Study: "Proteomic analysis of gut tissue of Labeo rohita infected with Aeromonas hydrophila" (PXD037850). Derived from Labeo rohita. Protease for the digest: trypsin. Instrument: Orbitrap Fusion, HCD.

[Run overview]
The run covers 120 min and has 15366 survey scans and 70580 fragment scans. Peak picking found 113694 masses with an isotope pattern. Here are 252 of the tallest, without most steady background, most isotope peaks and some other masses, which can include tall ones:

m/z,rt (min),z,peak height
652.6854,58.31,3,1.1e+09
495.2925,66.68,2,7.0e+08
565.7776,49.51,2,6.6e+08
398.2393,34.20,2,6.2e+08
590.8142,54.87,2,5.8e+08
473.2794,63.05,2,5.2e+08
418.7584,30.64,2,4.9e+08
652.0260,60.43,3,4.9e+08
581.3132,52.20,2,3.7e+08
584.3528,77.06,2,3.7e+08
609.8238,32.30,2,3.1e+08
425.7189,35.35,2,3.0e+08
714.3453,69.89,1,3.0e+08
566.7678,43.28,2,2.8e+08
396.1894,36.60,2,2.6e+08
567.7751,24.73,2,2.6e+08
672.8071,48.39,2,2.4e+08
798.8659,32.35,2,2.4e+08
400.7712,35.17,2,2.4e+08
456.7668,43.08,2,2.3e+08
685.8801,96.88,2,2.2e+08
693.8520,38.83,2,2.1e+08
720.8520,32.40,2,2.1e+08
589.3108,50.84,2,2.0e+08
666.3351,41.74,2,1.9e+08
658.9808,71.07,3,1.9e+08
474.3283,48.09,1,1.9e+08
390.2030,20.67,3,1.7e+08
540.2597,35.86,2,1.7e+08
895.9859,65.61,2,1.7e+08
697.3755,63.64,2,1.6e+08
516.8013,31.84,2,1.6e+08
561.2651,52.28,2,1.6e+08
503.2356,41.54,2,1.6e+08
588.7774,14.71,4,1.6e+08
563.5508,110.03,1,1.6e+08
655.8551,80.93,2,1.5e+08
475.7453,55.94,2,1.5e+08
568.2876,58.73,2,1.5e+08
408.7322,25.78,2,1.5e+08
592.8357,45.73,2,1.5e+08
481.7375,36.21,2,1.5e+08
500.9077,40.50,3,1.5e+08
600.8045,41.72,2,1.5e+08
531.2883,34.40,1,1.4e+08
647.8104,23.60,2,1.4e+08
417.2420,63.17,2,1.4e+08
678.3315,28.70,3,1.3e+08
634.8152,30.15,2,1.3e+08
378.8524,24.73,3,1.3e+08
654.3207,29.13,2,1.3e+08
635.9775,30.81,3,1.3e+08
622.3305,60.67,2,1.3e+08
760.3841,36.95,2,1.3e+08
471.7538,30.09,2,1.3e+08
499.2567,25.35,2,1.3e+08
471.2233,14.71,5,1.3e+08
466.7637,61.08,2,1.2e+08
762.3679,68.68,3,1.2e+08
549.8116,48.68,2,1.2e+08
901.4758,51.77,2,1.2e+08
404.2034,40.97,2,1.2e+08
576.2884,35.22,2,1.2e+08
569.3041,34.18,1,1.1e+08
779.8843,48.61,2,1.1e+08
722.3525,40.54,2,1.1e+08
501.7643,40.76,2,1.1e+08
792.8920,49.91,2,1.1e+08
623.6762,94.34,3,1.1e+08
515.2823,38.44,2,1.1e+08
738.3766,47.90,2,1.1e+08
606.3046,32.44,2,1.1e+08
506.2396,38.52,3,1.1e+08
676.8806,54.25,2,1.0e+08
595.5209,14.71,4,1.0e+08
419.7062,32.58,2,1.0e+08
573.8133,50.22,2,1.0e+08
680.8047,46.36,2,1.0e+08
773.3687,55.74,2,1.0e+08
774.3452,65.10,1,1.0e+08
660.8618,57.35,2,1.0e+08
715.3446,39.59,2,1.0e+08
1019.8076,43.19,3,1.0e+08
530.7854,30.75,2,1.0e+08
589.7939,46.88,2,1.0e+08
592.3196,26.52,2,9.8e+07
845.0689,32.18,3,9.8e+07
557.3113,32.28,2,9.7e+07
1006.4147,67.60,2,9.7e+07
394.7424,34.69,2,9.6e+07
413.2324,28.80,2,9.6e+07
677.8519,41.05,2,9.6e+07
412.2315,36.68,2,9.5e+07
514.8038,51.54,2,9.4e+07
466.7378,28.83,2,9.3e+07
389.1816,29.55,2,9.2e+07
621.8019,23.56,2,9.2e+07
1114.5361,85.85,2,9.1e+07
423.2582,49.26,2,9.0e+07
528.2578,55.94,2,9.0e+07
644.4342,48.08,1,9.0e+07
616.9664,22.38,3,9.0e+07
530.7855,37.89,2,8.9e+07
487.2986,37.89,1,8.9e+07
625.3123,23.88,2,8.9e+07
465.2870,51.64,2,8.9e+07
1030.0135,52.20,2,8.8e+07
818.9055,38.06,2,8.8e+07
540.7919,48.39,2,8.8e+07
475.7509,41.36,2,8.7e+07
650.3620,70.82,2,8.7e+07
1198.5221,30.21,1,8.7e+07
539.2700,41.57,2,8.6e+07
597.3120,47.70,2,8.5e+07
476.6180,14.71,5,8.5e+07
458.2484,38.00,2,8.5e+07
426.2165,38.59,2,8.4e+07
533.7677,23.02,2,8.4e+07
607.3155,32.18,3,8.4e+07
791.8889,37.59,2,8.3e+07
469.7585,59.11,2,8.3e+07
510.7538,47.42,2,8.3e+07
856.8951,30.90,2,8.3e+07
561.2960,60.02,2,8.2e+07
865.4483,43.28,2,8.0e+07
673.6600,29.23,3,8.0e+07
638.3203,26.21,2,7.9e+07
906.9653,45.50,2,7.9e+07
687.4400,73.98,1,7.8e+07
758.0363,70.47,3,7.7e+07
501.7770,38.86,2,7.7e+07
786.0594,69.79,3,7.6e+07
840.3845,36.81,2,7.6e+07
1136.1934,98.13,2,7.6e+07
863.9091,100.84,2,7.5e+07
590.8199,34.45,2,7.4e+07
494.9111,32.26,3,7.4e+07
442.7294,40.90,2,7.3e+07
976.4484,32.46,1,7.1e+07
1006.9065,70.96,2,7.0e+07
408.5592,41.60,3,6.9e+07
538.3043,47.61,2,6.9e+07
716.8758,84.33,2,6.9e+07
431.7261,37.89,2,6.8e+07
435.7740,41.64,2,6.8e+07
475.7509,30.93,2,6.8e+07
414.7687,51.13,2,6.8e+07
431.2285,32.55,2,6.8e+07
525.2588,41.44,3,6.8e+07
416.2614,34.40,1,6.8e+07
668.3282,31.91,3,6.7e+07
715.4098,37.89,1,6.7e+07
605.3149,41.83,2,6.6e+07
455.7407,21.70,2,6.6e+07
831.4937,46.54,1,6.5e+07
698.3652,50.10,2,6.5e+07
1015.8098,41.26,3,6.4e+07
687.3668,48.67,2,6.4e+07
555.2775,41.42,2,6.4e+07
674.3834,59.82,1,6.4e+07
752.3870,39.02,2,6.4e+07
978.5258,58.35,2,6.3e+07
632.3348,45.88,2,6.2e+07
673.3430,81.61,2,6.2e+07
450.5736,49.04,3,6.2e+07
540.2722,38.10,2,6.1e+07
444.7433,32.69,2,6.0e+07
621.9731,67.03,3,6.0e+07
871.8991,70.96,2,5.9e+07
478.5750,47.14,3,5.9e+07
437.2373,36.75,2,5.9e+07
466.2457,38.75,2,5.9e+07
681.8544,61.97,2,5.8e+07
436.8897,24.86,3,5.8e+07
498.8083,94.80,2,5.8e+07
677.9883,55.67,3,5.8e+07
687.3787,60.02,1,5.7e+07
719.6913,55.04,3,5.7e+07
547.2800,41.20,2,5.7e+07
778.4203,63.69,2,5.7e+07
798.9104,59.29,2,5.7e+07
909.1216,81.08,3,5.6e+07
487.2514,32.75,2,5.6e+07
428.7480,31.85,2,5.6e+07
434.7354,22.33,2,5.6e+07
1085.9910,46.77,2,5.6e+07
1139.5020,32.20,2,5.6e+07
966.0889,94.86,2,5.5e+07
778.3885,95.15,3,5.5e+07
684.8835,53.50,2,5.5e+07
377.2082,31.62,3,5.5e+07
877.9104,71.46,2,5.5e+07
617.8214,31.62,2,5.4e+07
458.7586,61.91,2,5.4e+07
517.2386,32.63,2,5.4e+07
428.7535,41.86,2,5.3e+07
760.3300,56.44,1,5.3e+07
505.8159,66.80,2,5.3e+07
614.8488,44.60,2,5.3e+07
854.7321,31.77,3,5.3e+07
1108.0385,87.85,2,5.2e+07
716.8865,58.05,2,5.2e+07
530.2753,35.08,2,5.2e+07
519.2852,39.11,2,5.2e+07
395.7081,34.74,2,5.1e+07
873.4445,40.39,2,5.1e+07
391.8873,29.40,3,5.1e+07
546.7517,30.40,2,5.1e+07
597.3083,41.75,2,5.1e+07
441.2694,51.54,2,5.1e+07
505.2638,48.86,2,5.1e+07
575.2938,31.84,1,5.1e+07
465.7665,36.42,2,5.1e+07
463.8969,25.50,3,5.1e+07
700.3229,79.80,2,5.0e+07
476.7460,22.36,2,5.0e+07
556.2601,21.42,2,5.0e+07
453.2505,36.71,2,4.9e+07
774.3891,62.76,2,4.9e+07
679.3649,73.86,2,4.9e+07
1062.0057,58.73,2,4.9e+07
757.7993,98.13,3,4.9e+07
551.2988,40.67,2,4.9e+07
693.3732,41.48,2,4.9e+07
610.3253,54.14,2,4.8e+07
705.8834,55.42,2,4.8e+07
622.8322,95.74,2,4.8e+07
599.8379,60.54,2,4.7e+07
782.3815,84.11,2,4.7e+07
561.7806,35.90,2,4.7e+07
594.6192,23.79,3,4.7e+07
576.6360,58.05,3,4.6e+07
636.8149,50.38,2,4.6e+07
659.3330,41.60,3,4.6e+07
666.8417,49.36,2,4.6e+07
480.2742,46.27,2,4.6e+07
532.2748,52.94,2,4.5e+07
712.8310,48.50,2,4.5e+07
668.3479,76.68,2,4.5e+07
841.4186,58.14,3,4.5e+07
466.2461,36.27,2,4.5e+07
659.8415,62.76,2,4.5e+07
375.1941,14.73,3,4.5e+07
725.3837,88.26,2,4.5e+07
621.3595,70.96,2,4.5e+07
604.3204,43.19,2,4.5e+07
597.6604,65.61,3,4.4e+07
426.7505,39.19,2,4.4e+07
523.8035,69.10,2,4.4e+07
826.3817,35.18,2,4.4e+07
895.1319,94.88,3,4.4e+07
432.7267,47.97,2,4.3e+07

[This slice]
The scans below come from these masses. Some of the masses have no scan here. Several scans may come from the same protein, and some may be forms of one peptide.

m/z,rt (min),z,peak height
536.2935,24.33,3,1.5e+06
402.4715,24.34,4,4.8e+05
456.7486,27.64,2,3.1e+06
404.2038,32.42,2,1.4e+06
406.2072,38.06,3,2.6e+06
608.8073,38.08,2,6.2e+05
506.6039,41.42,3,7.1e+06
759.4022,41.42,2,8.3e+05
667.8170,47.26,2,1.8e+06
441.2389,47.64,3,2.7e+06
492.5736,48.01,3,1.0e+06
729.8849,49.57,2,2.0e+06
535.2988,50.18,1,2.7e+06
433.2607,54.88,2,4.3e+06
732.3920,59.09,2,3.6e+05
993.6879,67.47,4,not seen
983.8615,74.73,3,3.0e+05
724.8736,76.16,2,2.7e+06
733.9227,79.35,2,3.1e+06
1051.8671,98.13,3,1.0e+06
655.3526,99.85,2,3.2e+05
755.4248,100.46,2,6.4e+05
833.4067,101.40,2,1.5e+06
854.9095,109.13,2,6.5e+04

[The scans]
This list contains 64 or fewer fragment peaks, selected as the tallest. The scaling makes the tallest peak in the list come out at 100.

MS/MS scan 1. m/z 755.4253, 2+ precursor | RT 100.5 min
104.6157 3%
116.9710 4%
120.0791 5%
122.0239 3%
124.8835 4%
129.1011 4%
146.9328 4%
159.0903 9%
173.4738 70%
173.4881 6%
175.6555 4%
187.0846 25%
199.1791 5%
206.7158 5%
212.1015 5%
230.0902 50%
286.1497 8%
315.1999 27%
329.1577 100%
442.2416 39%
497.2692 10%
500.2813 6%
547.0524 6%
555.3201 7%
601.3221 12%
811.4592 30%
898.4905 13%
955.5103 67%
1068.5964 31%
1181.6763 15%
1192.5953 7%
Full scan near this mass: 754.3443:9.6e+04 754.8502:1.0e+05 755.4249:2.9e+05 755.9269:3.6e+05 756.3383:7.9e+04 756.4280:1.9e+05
Call: (+43.01)-WVLIGSPLTGQPAK (85%)
Protein: Integrin alpha-1 (ROHU_024312, A0A498MJY7)
Peak identities:
129.1011 y1-H2O
159.0903 immonium W
230.0902 b1
315.1999 y3
329.1577 b2
442.2416 b3
497.2692 int. PLTGQ
500.2813 y5
555.3201 b4
601.3221 y6
811.4592 y8
898.4905 y9
955.5103 y10
1068.5964 y11
1181.6763 y12

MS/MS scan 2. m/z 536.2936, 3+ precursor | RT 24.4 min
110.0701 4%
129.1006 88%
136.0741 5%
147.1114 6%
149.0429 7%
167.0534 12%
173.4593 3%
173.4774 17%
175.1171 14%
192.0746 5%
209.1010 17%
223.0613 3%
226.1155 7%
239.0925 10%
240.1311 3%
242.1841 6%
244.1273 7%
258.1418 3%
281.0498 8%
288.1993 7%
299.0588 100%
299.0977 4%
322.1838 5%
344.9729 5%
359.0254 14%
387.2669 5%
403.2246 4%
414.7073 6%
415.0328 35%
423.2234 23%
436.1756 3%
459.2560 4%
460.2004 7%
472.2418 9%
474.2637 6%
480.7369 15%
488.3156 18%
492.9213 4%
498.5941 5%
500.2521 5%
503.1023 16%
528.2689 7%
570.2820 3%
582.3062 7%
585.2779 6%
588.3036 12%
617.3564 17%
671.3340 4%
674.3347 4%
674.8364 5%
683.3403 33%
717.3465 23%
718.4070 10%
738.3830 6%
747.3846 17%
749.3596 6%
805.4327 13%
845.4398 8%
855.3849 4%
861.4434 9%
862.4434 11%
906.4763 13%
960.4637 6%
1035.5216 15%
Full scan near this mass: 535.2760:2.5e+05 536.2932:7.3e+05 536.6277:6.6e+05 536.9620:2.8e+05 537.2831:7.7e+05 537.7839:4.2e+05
Call: IKSDKETSTETVIR (99%)
Protein: Integrin alpha-1 (ROHU_024312, A0A498MJY7)
Peak identities:
175.1171 y1
242.1841 b2
288.1993 y2
387.2669 y3
403.2246 y7++
460.2004 int. SDKE
488.3156 y4
498.5941 y13+++
582.3062 y10++
617.3564 y5
674.3347 y12-H2O++
674.8364 y12-H2O++ isotope
683.3403 y12++
718.4070 y6
738.3830 y13-H2O++
747.3846 y13++
805.4327 y7
906.4763 y8
1035.5216 y9
Probable co-eluting peptide: LDKENAIDR (2+, m/z 537.28): y4 474.2637, y5 588.3036, b6 671.3340, y6 717.3465, y7 845.4398, y8 960.4637

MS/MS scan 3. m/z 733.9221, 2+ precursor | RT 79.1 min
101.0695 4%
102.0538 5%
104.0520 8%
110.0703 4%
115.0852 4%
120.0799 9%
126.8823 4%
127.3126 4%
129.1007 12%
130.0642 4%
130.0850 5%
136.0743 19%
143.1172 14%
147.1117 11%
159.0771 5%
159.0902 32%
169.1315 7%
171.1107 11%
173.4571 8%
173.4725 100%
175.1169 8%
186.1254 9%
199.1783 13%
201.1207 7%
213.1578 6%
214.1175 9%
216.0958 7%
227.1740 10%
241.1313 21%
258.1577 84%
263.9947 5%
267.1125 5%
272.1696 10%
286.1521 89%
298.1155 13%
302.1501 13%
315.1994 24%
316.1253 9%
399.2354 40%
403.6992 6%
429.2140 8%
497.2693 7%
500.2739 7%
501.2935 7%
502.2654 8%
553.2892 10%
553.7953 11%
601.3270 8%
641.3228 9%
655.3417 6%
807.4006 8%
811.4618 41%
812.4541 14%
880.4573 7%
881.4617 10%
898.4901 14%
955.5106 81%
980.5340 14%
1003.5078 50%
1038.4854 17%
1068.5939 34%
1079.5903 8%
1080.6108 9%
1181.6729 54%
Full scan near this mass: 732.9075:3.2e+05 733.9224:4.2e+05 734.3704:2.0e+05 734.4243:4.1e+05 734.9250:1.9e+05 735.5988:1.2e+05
Compared with scan 1, this peptide measures about 43.01 Da lighter. Recurring here: that scan's y3, y5, y6, y8, y9, y10, y11 and y12. Shifted by that mass: that scan's b2 to 286.1521, b3 to 399.2354.
Call: WVLIGSPLTGQPAK (99%)
Protein: Integrin alpha-1 (ROHU_024312, A0A498MJY7)
Peak identities:
101.0695 immonium Q
129.1007 y1-H2O
130.0850 y1-NH3
143.1172 int. IG-CO
147.1117 y1
159.0902 immonium W
171.1107 int. IG
199.1783 int. LI-CO
201.1207 y2-NH3
213.1578 int. VL
227.1740 int. LI
258.1577 a2
286.1521 b2
315.1994 y3
399.2354 b3
497.2693 int. PLTGQ
500.2739 y5
601.3270 y6
811.4618 y8
881.4617 y9-NH3
898.4901 y9
955.5106 y10
1068.5939 y11
1181.6729 y12

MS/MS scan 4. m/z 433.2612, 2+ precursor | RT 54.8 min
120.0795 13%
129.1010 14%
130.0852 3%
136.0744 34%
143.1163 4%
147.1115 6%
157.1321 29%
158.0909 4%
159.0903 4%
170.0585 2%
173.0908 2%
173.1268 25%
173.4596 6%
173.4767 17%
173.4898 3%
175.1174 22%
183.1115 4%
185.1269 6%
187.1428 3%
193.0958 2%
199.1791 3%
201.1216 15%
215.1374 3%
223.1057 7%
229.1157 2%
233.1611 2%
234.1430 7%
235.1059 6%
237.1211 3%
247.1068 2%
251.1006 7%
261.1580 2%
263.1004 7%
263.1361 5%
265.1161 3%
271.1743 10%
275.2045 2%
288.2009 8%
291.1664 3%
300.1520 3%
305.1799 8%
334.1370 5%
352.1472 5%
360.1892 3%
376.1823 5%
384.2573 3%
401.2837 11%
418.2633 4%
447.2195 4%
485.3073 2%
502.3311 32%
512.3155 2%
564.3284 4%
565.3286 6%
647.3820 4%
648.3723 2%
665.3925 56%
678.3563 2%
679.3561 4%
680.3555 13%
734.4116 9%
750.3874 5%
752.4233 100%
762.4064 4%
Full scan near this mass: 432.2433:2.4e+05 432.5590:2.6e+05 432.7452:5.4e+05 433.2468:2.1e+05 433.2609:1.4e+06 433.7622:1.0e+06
Call: ISYTILR (99%)
Protein: Integrin alpha-1 (ROHU_024312, A0A498MJY7)
Peak identities:
136.0744 immonium Y
158.0909 y1-NH3
173.1268 a2
175.1174 y1
183.1115 b2-H2O
187.1428 int. TI-CO
201.1216 b2
215.1374 int. TI
223.1057 int. SY-CO
237.1211 int. YT-CO
247.1068 int. YT-H2O
251.1006 int. SY
265.1161 int. YT
271.1743 y2-NH3
288.2009 y2
334.1370 int. SYT-H2O
352.1472 int. SYT
384.2573 y3-NH3
401.2837 y3
447.2195 b4-H2O
485.3073 y4-NH3
502.3311 y4
647.3820 y5-H2O
648.3723 y5-NH3
665.3925 y5
734.4116 y6-H2O
752.4233 y6
Probable co-eluting peptide: ALDFIASK (2+, m/z 432.74): y1 147.1115, b2 185.1269, y2 234.1430, b3 300.1520, y3 305.1799, y4 418.2633, y5 565.3286, y6 680.3555

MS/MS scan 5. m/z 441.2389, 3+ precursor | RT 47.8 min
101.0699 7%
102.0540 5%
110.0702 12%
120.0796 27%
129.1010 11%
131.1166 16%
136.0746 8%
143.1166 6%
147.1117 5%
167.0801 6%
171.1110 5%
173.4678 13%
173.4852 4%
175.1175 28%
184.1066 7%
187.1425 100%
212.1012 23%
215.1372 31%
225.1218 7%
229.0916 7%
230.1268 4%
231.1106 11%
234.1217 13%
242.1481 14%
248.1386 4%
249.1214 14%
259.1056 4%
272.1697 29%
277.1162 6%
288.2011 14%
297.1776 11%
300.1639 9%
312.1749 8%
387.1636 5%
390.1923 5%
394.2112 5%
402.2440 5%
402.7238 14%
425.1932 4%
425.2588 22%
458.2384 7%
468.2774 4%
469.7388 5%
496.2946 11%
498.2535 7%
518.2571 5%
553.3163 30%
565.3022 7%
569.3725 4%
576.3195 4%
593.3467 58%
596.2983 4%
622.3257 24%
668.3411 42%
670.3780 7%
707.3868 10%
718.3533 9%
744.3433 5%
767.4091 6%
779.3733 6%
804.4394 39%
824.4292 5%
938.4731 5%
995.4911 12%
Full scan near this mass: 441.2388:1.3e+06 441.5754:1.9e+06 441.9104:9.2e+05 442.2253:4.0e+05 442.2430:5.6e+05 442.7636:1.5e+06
Call: IQFEPNPAHIR (99%)
Protein: Integrin alpha-1 (ROHU_024312, A0A498MJY7)
Peak identities:
101.0699 immonium Q
102.0540 immonium E
110.0702 immonium H
120.0796 immonium F
175.1175 y1
225.1218 b2-NH3
242.1481 b2
288.2011 y2
297.1776 y5++
394.2112 y7-NH3++
402.7238 y7++
425.2588 y3
458.2384 y8-H2O++
496.2946 y4
518.2571 b4
576.3195 y5-NH3
593.3467 y5
596.2983 y10-NH3++
707.3868 y6
804.4394 y7

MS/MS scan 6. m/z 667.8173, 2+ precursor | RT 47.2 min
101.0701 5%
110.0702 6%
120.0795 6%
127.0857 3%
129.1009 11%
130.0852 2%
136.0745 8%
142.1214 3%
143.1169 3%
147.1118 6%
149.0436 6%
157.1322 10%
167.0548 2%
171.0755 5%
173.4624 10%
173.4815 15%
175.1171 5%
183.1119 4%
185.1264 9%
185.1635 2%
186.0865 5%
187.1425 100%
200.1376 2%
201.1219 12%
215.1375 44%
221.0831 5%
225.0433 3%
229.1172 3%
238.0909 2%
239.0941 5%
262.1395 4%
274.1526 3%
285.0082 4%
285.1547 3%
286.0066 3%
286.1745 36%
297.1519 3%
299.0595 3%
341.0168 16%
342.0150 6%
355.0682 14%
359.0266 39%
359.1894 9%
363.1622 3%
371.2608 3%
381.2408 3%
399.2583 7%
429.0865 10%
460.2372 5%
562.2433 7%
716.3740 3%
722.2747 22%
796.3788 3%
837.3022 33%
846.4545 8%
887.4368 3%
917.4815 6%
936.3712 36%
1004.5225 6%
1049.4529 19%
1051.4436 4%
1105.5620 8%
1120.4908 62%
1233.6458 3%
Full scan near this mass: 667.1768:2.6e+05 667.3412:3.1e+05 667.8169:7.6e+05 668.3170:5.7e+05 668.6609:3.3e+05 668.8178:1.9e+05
Call: TIALVDC(+57.02)GNEDK (99%)
Protein: Integrin alpha-1 (ROHU_024312, A0A498MJY7)
Peak identities:
129.1009 y1-H2O
130.0852 y1-NH3
147.1118 y1
157.1322 int. IA-CO
185.1264 int. IA
187.1425 a2
215.1375 b2
262.1395 y2
286.1745 b3
371.2608 a4
399.2583 b4
562.2433 y5
722.2747 y6
837.3022 y7
936.3712 y8
1049.4529 y9
1120.4908 y10
Probable co-eluting peptide: EVTSASVSLTPDK (2+, m/z 667.35): b2 229.1172, y3 359.1894, y4 460.2372, y8 846.4545, y10 1004.5225, y11 1105.5620

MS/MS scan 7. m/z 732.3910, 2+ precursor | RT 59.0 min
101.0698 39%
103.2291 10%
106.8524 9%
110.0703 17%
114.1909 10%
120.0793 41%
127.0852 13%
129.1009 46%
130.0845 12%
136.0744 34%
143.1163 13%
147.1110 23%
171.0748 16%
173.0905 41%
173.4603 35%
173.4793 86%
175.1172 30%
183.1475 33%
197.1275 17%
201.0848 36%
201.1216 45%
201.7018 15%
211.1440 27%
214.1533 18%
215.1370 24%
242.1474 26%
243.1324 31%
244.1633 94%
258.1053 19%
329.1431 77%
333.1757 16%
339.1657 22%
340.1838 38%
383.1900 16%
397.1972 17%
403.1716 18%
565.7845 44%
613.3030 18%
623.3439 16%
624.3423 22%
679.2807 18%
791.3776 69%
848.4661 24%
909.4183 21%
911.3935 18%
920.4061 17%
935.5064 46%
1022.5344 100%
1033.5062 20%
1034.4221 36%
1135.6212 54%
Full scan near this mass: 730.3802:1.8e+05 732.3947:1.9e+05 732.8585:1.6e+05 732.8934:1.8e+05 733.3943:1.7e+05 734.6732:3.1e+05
Call: AEQLSSVQYTLPK (99%)
Protein: Tight junction ZO-1-like isoform X2 (ROHU_027680, A0A498M9J9)
Peak identities:
101.0698 immonium Q
129.1009 y1-H2O
130.0845 y1-NH3
136.0744 immonium Y
147.1110 y1
173.0905 a2
201.0848 b2
244.1633 y2
329.1431 b3
623.3439 y11-H2O++
935.5064 y8
1022.5344 y9
1135.6212 y10

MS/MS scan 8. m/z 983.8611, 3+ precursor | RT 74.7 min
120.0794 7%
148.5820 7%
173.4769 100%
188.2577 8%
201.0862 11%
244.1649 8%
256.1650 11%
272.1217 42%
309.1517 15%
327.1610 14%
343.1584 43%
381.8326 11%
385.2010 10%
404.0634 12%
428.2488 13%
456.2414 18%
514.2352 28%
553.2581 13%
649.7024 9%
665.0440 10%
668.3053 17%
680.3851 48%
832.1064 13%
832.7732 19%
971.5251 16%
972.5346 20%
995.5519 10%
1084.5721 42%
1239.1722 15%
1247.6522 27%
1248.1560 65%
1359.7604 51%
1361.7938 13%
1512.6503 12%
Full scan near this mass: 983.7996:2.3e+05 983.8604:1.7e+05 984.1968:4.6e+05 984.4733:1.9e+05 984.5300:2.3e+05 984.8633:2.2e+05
Call: AEAALPTQPEPLAETAPPAVHVNVGALSAK (90%)
Protein: Tight junction ZO-1-like isoform X2 (ROHU_027680, A0A498M9J9)
Peak identities:
201.0862 b2
256.1650 int. AAL
272.1217 b3
309.1517 int. PTQ-H2O
327.1610 int. PTQ
343.1584 b4
428.2488 a5
456.2414 b5
553.2581 int. PTQPE
680.3851 y14++
971.5251 y20++
995.5519 y10
1084.5721 y22++
1247.6522 y25++
1248.1560 y25++ isotope
1359.7604 y14

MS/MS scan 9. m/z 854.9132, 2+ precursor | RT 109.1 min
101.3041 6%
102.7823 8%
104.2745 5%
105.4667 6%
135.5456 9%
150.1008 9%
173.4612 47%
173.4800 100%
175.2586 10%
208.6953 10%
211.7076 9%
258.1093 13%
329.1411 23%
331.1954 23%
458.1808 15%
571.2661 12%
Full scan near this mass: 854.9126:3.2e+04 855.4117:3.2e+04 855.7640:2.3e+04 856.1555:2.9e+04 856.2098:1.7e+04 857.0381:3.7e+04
Call: (+43.01)-DVAELLAEMTFDPSK (40%)
Protein: Integrin alpha-1 (ROHU_024312, A0A498MJY7), if the peptide is right
Peak identities:
258.1093 b2
329.1411 b3
331.1954 y3
458.1808 b4
571.2661 b5

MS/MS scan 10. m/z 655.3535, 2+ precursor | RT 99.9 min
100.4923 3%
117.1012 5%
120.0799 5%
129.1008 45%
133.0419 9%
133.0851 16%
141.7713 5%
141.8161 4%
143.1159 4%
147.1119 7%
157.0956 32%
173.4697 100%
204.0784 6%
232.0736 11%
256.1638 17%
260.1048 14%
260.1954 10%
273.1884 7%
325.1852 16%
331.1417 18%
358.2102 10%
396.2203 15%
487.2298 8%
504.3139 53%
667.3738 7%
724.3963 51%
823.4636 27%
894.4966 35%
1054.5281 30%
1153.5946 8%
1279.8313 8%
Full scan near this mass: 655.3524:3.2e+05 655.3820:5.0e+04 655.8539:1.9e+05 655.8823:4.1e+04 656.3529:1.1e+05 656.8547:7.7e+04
Call: (+43.01)-IVC(+57.02)AVGYPFLK (90%)
Protein: Integrin alpha-1 (ROHU_024312, A0A498MJY7)
Peak identities:
120.0799 immonium F
129.1008 a1
133.0419 immonium C(cam)
147.1119 y1
157.0956 b1
204.0784 int. C(+57.02)A-CO
232.0736 int. C(+57.02)A
256.1638 b2
260.1048 int. VC(+57.02)
260.1954 y2
331.1417 int. VC(+57.02)A
358.2102 int. PFL
487.2298 b4
504.3139 y4
667.3738 y5
724.3963 y6
823.4636 y7
894.4966 y8
1054.5281 y9
1153.5946 y10

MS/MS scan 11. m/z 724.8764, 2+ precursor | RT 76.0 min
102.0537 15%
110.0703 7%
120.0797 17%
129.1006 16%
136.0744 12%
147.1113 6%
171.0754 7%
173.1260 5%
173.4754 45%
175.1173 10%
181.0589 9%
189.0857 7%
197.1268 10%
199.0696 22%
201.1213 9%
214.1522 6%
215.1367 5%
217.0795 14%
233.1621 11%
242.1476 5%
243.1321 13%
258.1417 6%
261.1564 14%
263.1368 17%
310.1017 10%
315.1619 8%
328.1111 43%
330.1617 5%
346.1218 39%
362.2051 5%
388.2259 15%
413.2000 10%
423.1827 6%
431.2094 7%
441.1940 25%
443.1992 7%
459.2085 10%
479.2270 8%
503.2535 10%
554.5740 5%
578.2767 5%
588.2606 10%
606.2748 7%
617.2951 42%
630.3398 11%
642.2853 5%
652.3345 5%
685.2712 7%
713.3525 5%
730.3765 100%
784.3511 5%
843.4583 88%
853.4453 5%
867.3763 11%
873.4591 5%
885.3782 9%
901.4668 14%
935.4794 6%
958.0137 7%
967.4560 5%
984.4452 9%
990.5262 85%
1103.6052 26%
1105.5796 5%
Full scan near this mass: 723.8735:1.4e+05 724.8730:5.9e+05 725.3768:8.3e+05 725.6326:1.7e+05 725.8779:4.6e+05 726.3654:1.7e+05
Call: ESELFILNDNVR (99%)
Protein: Integrin alpha-1 (ROHU_024312, A0A498MJY7)
Peak identities:
102.0537 a1
120.0797 immonium F
175.1173 y1
189.0857 a2
199.0696 b2-H2O
215.1367 int. EL-CO
217.0795 b2
233.1621 int. LF-CO
243.1321 int. EL
261.1564 int. LF
328.1111 b3-H2O
330.1617 int. SEL
346.1218 b3
388.2259 y3
431.2094 a4
441.1940 b4-H2O
459.2085 b4
503.2535 y4
578.2767 a5
588.2606 b5-H2O
606.2748 b5
617.2951 y5
713.3525 y6-NH3
730.3765 y6
843.4583 y7
990.5262 y8
1103.6052 y9

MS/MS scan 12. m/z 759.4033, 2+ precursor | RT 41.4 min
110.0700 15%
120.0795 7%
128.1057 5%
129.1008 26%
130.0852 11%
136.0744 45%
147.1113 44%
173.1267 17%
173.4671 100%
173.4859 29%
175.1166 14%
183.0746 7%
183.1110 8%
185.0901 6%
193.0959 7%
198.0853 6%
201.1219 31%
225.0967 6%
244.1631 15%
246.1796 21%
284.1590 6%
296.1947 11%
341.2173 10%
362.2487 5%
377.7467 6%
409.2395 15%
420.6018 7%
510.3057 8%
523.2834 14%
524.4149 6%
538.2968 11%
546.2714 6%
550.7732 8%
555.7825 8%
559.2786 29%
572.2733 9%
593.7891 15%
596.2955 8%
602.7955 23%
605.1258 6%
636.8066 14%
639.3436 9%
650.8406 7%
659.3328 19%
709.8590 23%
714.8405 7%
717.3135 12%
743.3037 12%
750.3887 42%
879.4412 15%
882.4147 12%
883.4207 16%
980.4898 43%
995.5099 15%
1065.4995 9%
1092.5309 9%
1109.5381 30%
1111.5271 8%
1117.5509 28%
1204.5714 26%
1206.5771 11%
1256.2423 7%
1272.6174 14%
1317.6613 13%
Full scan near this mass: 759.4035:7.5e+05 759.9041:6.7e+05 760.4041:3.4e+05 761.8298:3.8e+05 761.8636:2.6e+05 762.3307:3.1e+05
Call: VTLSHTENINYVK (99%)
Protein: Integrin alpha-1 (ROHU_024312, A0A498MJY7)
Peak identities:
110.0700 immonium H
129.1008 y1-H2O
130.0852 y1-NH3
136.0744 immonium Y
147.1113 y1
173.1267 a2
183.1110 b2-H2O
201.1219 b2
225.0967 int. SH
246.1796 y2
296.1947 b3-H2O
409.2395 y3
523.2834 y4
538.2968 b5
546.2714 b10-H2O++
550.7732 y9-NH3++
559.2786 y9++
593.7891 y10-H2O++
602.7955 y10++
636.8066 b11++
639.3436 b6
659.3328 y11++
709.8590 y12++
750.3887 precursor-H2O++
879.4412 y7
882.4147 b8
980.4898 y8
995.5099 b9
1092.5309 b10-NH3
1109.5381 b10
1117.5509 y9
1204.5714 y10
1272.6174 b11
1317.6613 y11

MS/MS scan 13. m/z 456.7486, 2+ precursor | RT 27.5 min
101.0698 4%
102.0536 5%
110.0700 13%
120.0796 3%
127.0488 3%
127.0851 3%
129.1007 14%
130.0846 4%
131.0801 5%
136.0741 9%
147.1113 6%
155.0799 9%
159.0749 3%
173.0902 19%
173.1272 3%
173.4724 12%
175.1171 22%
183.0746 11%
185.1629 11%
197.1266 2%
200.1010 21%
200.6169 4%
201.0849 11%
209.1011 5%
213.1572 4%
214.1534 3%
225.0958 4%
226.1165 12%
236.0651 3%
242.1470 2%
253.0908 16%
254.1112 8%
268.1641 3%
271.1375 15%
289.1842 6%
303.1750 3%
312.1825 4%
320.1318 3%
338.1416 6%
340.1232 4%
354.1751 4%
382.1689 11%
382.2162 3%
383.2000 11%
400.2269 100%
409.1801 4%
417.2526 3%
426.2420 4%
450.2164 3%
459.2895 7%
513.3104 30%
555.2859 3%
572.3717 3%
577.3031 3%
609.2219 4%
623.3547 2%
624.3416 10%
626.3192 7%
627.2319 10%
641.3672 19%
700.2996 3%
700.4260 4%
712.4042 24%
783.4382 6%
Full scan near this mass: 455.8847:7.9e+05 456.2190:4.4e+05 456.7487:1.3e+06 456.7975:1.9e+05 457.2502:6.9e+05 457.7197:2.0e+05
Call: EAAQIPQR (99%)
Protein: Integrin alpha-1 (ROHU_024312, A0A498MJY7)
Peak identities:
101.0698 immonium Q
102.0536 a1
173.0902 a2
175.1171 y1
183.0746 b2-H2O
200.1010 int. AQ
201.0849 b2
214.1534 int. QI-CO
226.1165 int. PQ
242.1470 int. QI
254.1112 b3-H2O
271.1375 int. AAQ
303.1750 y2
382.1689 b4-H2O
382.2162 y3-H2O
383.2000 y3-NH3
400.2269 y3
513.3104 y4
624.3416 y5-NH3
641.3672 y5
712.4042 y6
783.4382 y7
Probable co-eluting peptide: DHSATDLAEHAAK (3+, m/z 455.88): y1 147.1113, b2 253.0908, y3 289.1842, b3 340.1232, y4 426.2420, y5 555.2859, y6 626.3192, b6 627.2319

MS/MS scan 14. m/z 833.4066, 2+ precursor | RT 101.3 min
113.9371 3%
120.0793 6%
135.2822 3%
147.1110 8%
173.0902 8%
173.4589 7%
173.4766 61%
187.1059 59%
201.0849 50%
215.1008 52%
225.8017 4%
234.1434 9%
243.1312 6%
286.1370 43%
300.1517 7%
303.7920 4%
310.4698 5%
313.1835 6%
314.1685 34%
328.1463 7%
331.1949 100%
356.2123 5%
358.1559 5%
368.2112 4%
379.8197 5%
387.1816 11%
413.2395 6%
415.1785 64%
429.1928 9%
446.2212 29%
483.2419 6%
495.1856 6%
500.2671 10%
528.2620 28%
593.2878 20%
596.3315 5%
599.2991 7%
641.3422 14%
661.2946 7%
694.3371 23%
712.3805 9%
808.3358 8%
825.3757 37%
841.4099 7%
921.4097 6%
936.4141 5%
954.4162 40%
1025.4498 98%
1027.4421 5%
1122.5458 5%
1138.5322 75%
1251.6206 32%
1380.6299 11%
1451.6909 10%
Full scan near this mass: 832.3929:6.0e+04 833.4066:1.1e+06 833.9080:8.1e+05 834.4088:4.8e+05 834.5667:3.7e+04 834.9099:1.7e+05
Call: DVAELLAEMTFDPSK (99%)
Protein: Integrin alpha-1 (ROHU_024312, A0A498MJY7)
Peak identities:
120.0793 immonium F
147.1110 y1
173.0902 int. AE-CO
187.1059 a2
201.0849 int. AE
215.1008 b2
234.1434 y2
243.1312 int. EL
286.1370 b3
300.1517 int. VAE
313.1835 y3-H2O
314.1685 y3-NH3
331.1949 y3
356.2123 int. ELL
387.1816 a4
415.1785 b4
429.1928 y4-NH3
446.2212 y4
495.1856 int. MTFD
500.2671 a5
528.2620 b5
593.2878 y5
641.3422 b6
694.3371 y6
712.3805 b7
825.3757 y7
936.4141 y8-H2O
954.4162 y8
1025.4498 y9
1138.5322 y10
1251.6206 y11
1451.6909 y13

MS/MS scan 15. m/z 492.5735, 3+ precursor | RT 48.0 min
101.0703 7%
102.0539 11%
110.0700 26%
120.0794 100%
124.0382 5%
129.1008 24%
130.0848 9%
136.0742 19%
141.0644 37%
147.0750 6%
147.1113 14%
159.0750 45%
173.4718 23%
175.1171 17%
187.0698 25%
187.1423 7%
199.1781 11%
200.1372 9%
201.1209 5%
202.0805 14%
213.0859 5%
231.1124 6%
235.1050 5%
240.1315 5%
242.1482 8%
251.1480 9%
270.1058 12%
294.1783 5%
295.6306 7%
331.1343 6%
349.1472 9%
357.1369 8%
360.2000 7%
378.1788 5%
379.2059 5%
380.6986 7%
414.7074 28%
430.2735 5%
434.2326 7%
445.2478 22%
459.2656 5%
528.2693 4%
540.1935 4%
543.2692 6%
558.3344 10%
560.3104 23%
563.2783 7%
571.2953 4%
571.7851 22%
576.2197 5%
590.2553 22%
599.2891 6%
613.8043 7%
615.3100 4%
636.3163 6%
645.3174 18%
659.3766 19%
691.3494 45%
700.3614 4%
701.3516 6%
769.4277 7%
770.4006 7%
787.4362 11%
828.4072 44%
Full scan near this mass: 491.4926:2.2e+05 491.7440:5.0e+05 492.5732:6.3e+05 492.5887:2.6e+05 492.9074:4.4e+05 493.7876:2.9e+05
Call: GEFSNIHMTVNAR (99%)
Protein: Integrin alpha-1 (ROHU_024312, A0A498MJY7)
Peak identities:
102.0539 immonium E
110.0700 immonium H
120.0794 immonium F
159.0750 a2
175.1171 y1
187.0698 b2
201.1209 int. TV
202.0805 int. SN
235.1050 int. FS
251.1480 int. IH
331.1343 int. FSN-H2O
349.1472 int. FSN
360.2000 y3
414.7074 y7++
459.2656 y4
528.2693 y9++
560.3104 y5
571.7851 y10++
636.3163 y11-H2O++
645.3174 y11++
691.3494 y6
828.4072 y7

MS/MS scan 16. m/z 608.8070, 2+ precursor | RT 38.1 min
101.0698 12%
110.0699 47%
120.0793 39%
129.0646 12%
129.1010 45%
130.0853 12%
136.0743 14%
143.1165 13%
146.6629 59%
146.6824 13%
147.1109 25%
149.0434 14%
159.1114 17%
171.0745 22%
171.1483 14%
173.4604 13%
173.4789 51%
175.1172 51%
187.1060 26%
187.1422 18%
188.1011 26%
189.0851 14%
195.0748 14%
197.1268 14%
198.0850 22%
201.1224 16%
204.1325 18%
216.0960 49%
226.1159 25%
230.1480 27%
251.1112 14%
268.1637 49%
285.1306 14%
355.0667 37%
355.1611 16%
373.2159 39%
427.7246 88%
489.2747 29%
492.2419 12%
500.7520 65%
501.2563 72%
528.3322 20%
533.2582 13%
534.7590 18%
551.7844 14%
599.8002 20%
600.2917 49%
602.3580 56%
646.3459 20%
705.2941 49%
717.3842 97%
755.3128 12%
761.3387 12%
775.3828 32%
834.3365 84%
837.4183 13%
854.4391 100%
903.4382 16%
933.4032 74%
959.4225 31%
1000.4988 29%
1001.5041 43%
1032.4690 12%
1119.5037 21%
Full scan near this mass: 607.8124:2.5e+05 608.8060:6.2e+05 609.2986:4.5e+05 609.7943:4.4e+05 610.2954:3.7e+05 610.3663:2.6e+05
Call: NTFHDLSVQR (99%)
Protein: Integrin alpha-1 (ROHU_024312, A0A498MJY7)
Peak identities:
101.0698 immonium Q
110.0699 immonium H
120.0793 immonium F
175.1172 y1
188.1011 a2
198.0850 b2-H2O
201.1224 int. LS
216.0960 b2
285.1306 int. FH
427.7246 y7++
489.2747 y4
501.2563 y8++
551.7844 y9++
599.8002 precursor-H2O++
600.2917 precursor-NH3++
602.3580 y5
717.3842 y6
837.4183 y7-NH3
854.4391 y7
1001.5041 y8
Probable co-eluting peptide: VSVVEGC(+57.02)DPTR (2+, m/z 609.79): b2 187.1060, y3 373.2159, y6 705.2941, y7 834.3365, y8 933.4032, y9 1032.4690, y10 1119.5037

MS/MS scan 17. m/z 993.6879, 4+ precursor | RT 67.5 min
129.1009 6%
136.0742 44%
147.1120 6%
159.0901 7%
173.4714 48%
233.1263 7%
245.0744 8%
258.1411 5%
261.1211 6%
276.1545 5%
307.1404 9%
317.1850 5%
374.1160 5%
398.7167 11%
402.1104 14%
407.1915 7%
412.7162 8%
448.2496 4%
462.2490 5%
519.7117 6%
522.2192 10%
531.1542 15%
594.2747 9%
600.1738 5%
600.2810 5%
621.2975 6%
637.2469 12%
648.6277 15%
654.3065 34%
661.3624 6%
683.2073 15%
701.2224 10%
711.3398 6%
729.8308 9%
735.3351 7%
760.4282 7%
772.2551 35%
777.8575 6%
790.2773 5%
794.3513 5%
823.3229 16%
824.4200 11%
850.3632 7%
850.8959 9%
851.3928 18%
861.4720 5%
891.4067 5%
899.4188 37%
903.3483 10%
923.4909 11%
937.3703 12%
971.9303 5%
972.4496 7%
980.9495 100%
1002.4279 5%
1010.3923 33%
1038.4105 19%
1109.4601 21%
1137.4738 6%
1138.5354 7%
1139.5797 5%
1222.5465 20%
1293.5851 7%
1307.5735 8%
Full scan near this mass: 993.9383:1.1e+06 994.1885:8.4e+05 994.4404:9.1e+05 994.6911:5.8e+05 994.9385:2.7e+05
Call: no reliable match

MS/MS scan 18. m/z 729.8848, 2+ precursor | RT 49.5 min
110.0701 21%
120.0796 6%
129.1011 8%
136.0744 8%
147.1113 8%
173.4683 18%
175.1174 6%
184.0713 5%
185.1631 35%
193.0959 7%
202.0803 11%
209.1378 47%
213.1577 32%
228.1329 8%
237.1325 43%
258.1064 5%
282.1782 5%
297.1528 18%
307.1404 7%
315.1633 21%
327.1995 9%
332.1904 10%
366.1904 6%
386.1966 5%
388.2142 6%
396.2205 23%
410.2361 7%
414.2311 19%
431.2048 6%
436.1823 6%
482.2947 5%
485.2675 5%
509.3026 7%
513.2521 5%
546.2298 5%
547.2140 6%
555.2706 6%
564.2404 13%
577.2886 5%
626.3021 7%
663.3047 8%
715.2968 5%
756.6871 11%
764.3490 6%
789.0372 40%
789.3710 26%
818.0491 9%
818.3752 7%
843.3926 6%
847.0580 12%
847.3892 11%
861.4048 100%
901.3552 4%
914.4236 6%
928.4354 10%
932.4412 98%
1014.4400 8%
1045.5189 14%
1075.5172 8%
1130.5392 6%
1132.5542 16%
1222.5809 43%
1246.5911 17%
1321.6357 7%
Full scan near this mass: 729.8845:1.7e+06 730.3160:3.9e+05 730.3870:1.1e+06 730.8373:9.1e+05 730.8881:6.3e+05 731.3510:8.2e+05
Call: VLNSIAPTVQEC(+57.02)K (99%)
Protein: Integrin alpha-1 (ROHU_024312, A0A498MJY7)
Peak identities:
129.1011 y1-H2O
147.1113 y1
184.0713 int. NS-H2O
185.1631 a2
202.0803 int. NS
213.1577 b2
228.1329 int. LN
258.1064 int. QE
282.1782 int. IAP
297.1528 int. LNS-H2O
307.1404 y2
315.1633 int. LNS
327.1995 b3
386.1966 int. NSIA
396.2205 b4-H2O
414.2311 b4
431.2048 y7++
436.1823 y3
509.3026 b5-H2O
546.2298 y4-H2O
547.2140 y4-NH3
555.2706 int. PTVQE
564.2404 y4
663.3047 y5
715.2968 int. PTVQEC(+57.02)
764.3490 y6
843.3926 y7-H2O
861.4048 y7
914.4236 y8-H2O
932.4412 y8
1045.5189 y9
1132.5542 y10
1246.5911 y11

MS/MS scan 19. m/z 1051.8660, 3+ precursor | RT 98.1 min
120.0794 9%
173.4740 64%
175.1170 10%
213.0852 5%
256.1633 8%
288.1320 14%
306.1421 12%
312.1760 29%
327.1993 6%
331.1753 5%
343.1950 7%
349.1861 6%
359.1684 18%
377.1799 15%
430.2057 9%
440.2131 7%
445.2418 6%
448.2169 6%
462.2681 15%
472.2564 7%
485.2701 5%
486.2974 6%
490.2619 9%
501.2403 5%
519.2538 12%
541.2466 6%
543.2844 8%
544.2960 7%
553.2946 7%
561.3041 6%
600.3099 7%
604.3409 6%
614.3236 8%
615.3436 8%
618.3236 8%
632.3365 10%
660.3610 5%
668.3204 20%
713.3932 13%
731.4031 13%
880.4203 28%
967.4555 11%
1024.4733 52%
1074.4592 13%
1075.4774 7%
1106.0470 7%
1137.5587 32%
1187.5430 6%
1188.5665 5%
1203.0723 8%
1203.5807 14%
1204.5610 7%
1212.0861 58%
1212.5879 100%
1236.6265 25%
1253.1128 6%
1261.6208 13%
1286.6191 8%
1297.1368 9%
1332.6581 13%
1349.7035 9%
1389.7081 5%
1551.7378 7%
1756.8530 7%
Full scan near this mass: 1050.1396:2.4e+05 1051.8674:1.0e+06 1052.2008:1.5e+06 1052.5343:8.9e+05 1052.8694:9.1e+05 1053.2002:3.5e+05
Call: FGTAIAAVPDLNLDGFSDIVIGSPLENDHR (99%)
Protein: Integrin alpha-1 (ROHU_024312, A0A498MJY7)
Peak identities:
120.0794 immonium F
175.1170 y1
213.0852 int. PD
256.1633 int. AIA
288.1320 b3-H2O
306.1421 b3
312.1760 y2
327.1993 int. AIAA
343.1950 int. GTAI
349.1861 a4
359.1684 b4-H2O
377.1799 b4
440.2131 int. PDLN
462.2681 a5
472.2564 b5-H2O
490.2619 b5
541.2466 y4
543.2844 b6-H2O
553.2946 int. PDLNL
561.3041 b6
604.3409 a7
614.3236 b7-H2O
632.3365 b7
668.3204 int. PDLNLD
713.3932 b8-H2O
731.4031 b8
880.4203 y7
967.4555 y8
1024.4733 y9
1106.0470 y20++
1137.5587 y10
1203.0723 y22-H2O++
1203.5807 y22-NH3++
1212.0861 y22++
1212.5879 y22++ isotope
1236.6265 y11
1253.1128 y23-NH3++
1261.6208 y23++
1297.1368 y24++
1332.6581 y25++
1349.7035 y12

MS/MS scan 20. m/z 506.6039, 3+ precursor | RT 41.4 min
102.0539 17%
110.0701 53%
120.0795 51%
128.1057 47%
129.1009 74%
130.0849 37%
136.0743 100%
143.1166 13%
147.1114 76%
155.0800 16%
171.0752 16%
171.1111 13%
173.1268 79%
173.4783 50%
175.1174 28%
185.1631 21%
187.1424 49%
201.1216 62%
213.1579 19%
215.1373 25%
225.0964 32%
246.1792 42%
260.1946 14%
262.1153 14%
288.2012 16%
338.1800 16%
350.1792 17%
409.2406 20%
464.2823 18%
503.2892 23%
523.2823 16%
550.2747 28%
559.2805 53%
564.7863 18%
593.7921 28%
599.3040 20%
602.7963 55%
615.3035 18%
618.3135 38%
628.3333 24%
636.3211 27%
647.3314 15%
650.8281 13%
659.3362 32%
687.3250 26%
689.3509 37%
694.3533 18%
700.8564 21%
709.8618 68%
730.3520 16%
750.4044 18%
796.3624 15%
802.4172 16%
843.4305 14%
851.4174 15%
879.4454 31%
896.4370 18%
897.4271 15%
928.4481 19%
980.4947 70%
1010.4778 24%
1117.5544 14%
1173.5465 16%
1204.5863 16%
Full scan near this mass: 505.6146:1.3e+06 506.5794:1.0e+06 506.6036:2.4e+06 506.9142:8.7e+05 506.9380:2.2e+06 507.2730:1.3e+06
Same neutral mass as scan 12, at another charge and at about the same time. The peaks in common include that scan's y7, y8, y9, y9++, y10, y10++, y11++ and y12++.
Call: VTLSHTENINYVK (99%)
Protein: Integrin alpha-1 (ROHU_024312, A0A498MJY7)
Peak identities:
102.0539 immonium E
110.0701 immonium H
129.1009 y1-H2O
130.0849 y1-NH3
136.0743 immonium Y
147.1114 y1
173.1268 a2
187.1424 int. TL-CO
201.1216 b2
215.1373 int. TL
225.0964 int. SH
246.1792 y2
338.1800 int. LSH
409.2406 y3
523.2823 y4
550.2747 y9-H2O++
559.2805 y9++
593.7921 y10-H2O++
602.7963 y10++
650.8281 y11-NH3++
659.3362 y11++
700.8564 y12-H2O++
709.8618 y12++
750.4044 y6
879.4454 y7
980.4947 y8
1117.5544 y9
1204.5863 y10

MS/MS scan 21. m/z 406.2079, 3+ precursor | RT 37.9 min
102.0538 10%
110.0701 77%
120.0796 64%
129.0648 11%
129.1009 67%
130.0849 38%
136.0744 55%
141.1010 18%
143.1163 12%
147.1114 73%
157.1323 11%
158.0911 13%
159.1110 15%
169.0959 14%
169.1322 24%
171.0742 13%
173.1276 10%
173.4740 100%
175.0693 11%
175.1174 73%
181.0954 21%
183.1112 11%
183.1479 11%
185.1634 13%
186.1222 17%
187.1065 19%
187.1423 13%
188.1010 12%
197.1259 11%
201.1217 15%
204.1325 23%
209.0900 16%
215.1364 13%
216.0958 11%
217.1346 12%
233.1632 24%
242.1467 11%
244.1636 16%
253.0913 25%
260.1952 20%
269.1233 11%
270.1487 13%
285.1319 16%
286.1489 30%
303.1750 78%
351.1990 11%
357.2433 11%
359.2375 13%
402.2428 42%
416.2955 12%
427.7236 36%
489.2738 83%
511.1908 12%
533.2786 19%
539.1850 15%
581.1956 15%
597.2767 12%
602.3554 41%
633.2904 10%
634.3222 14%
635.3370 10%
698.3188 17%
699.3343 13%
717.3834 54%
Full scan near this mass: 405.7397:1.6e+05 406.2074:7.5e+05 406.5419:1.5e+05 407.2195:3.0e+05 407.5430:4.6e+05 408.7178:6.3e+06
Same neutral mass as scan 16, in a different charge state and at about the same time. Shared peaks include scan 16's b2, y1, y4, y5, y6 and y7++.
Call: NTFHDLSVQR (99%)
Protein: Integrin alpha-1 (ROHU_024312, A0A498MJY7)
Peak identities:
110.0701 immonium H
120.0796 immonium F
158.0911 y1-NH3
175.1174 y1
188.1010 a2
216.0958 b2
286.1489 y2-NH3
303.1750 y2
402.2428 y3
427.7236 y7++
489.2738 y4
602.3554 y5
717.3834 y6

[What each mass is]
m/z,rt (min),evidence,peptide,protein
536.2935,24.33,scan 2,IKSDKETSTETVIR,Integrin alpha-1 (A0A498MJY7)
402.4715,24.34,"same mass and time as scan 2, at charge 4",IKSDKETSTETVIR,Integrin alpha-1 (A0A498MJY7)
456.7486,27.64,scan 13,EAAQIPQR,Integrin alpha-1 (A0A498MJY7)
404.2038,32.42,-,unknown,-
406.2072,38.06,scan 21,NTFHDLSVQR,Integrin alpha-1 (A0A498MJY7)
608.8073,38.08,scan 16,NTFHDLSVQR,Integrin alpha-1 (A0A498MJY7)
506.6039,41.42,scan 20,VTLSHTENINYVK,Integrin alpha-1 (A0A498MJY7)
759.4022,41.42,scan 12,VTLSHTENINYVK,Integrin alpha-1 (A0A498MJY7)
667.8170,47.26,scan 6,TIALVDC(+57.02)GNEDK,Integrin alpha-1 (A0A498MJY7)
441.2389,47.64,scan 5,IQFEPNPAHIR,Integrin alpha-1 (A0A498MJY7)
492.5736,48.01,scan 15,GEFSNIHMTVNAR,Integrin alpha-1 (A0A498MJY7)
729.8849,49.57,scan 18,VLNSIAPTVQEC(+57.02)K,Integrin alpha-1 (A0A498MJY7)
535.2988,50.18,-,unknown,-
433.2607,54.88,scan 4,ISYTILR,Integrin alpha-1 (A0A498MJY7)
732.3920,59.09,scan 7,AEQLSSVQYTLPK,Tight junction ZO-1-like isoform X2 (A0A498M9J9)
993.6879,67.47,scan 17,unknown,-
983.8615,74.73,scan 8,AEAALPTQPEPLAETAPPAVHVNVGALSAK,Tight junction ZO-1-like isoform X2 (A0A498M9J9)
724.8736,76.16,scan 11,ESELFILNDNVR,Integrin alpha-1 (A0A498MJY7)
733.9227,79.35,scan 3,WVLIGSPLTGQPAK,Integrin alpha-1 (A0A498MJY7)
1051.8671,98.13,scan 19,FGTAIAAVPDLNLDGFSDIVIGSPLENDHR,Integrin alpha-1 (A0A498MJY7)
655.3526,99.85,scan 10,(+43.01)-IVC(+57.02)AVGYPFLK,Integrin alpha-1 (A0A498MJY7)
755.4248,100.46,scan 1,(+43.01)-WVLIGSPLTGQPAK,Integrin alpha-1 (A0A498MJY7)
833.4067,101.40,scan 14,DVAELLAEMTFDPSK,Integrin alpha-1 (A0A498MJY7)
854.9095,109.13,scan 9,(+43.01)-DVAELLAEMTFDPSK (only a guess),"Integrin alpha-1 (A0A498MJY7), if the peptide is right"

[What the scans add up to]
- Scans 1, 2, 3, 4, 5, 6, 10, 11, 12, 13, 14, 15, 16, 18, 19, 20 and 21: 14 peptides of Integrin alpha-1 (ROHU_024312, A0A498MJY7). These scans cover residues 297-310, 394-406, 472-479, 575-584, 727-756, 822-836, 863-876, 987-998, 1041-1053, 1068-1078, 1087-1097, 1169-1175, 1285-1297 and 1302-1313 of its 1378 residues. Scan 9 may belong here too.
- Scans 7 and 8: 2 peptides of Tight junction ZO-1-like isoform X2 (ROHU_027680, A0A498M9J9). These scans cover residues 617-629 and 956-985 of its 1611 residues.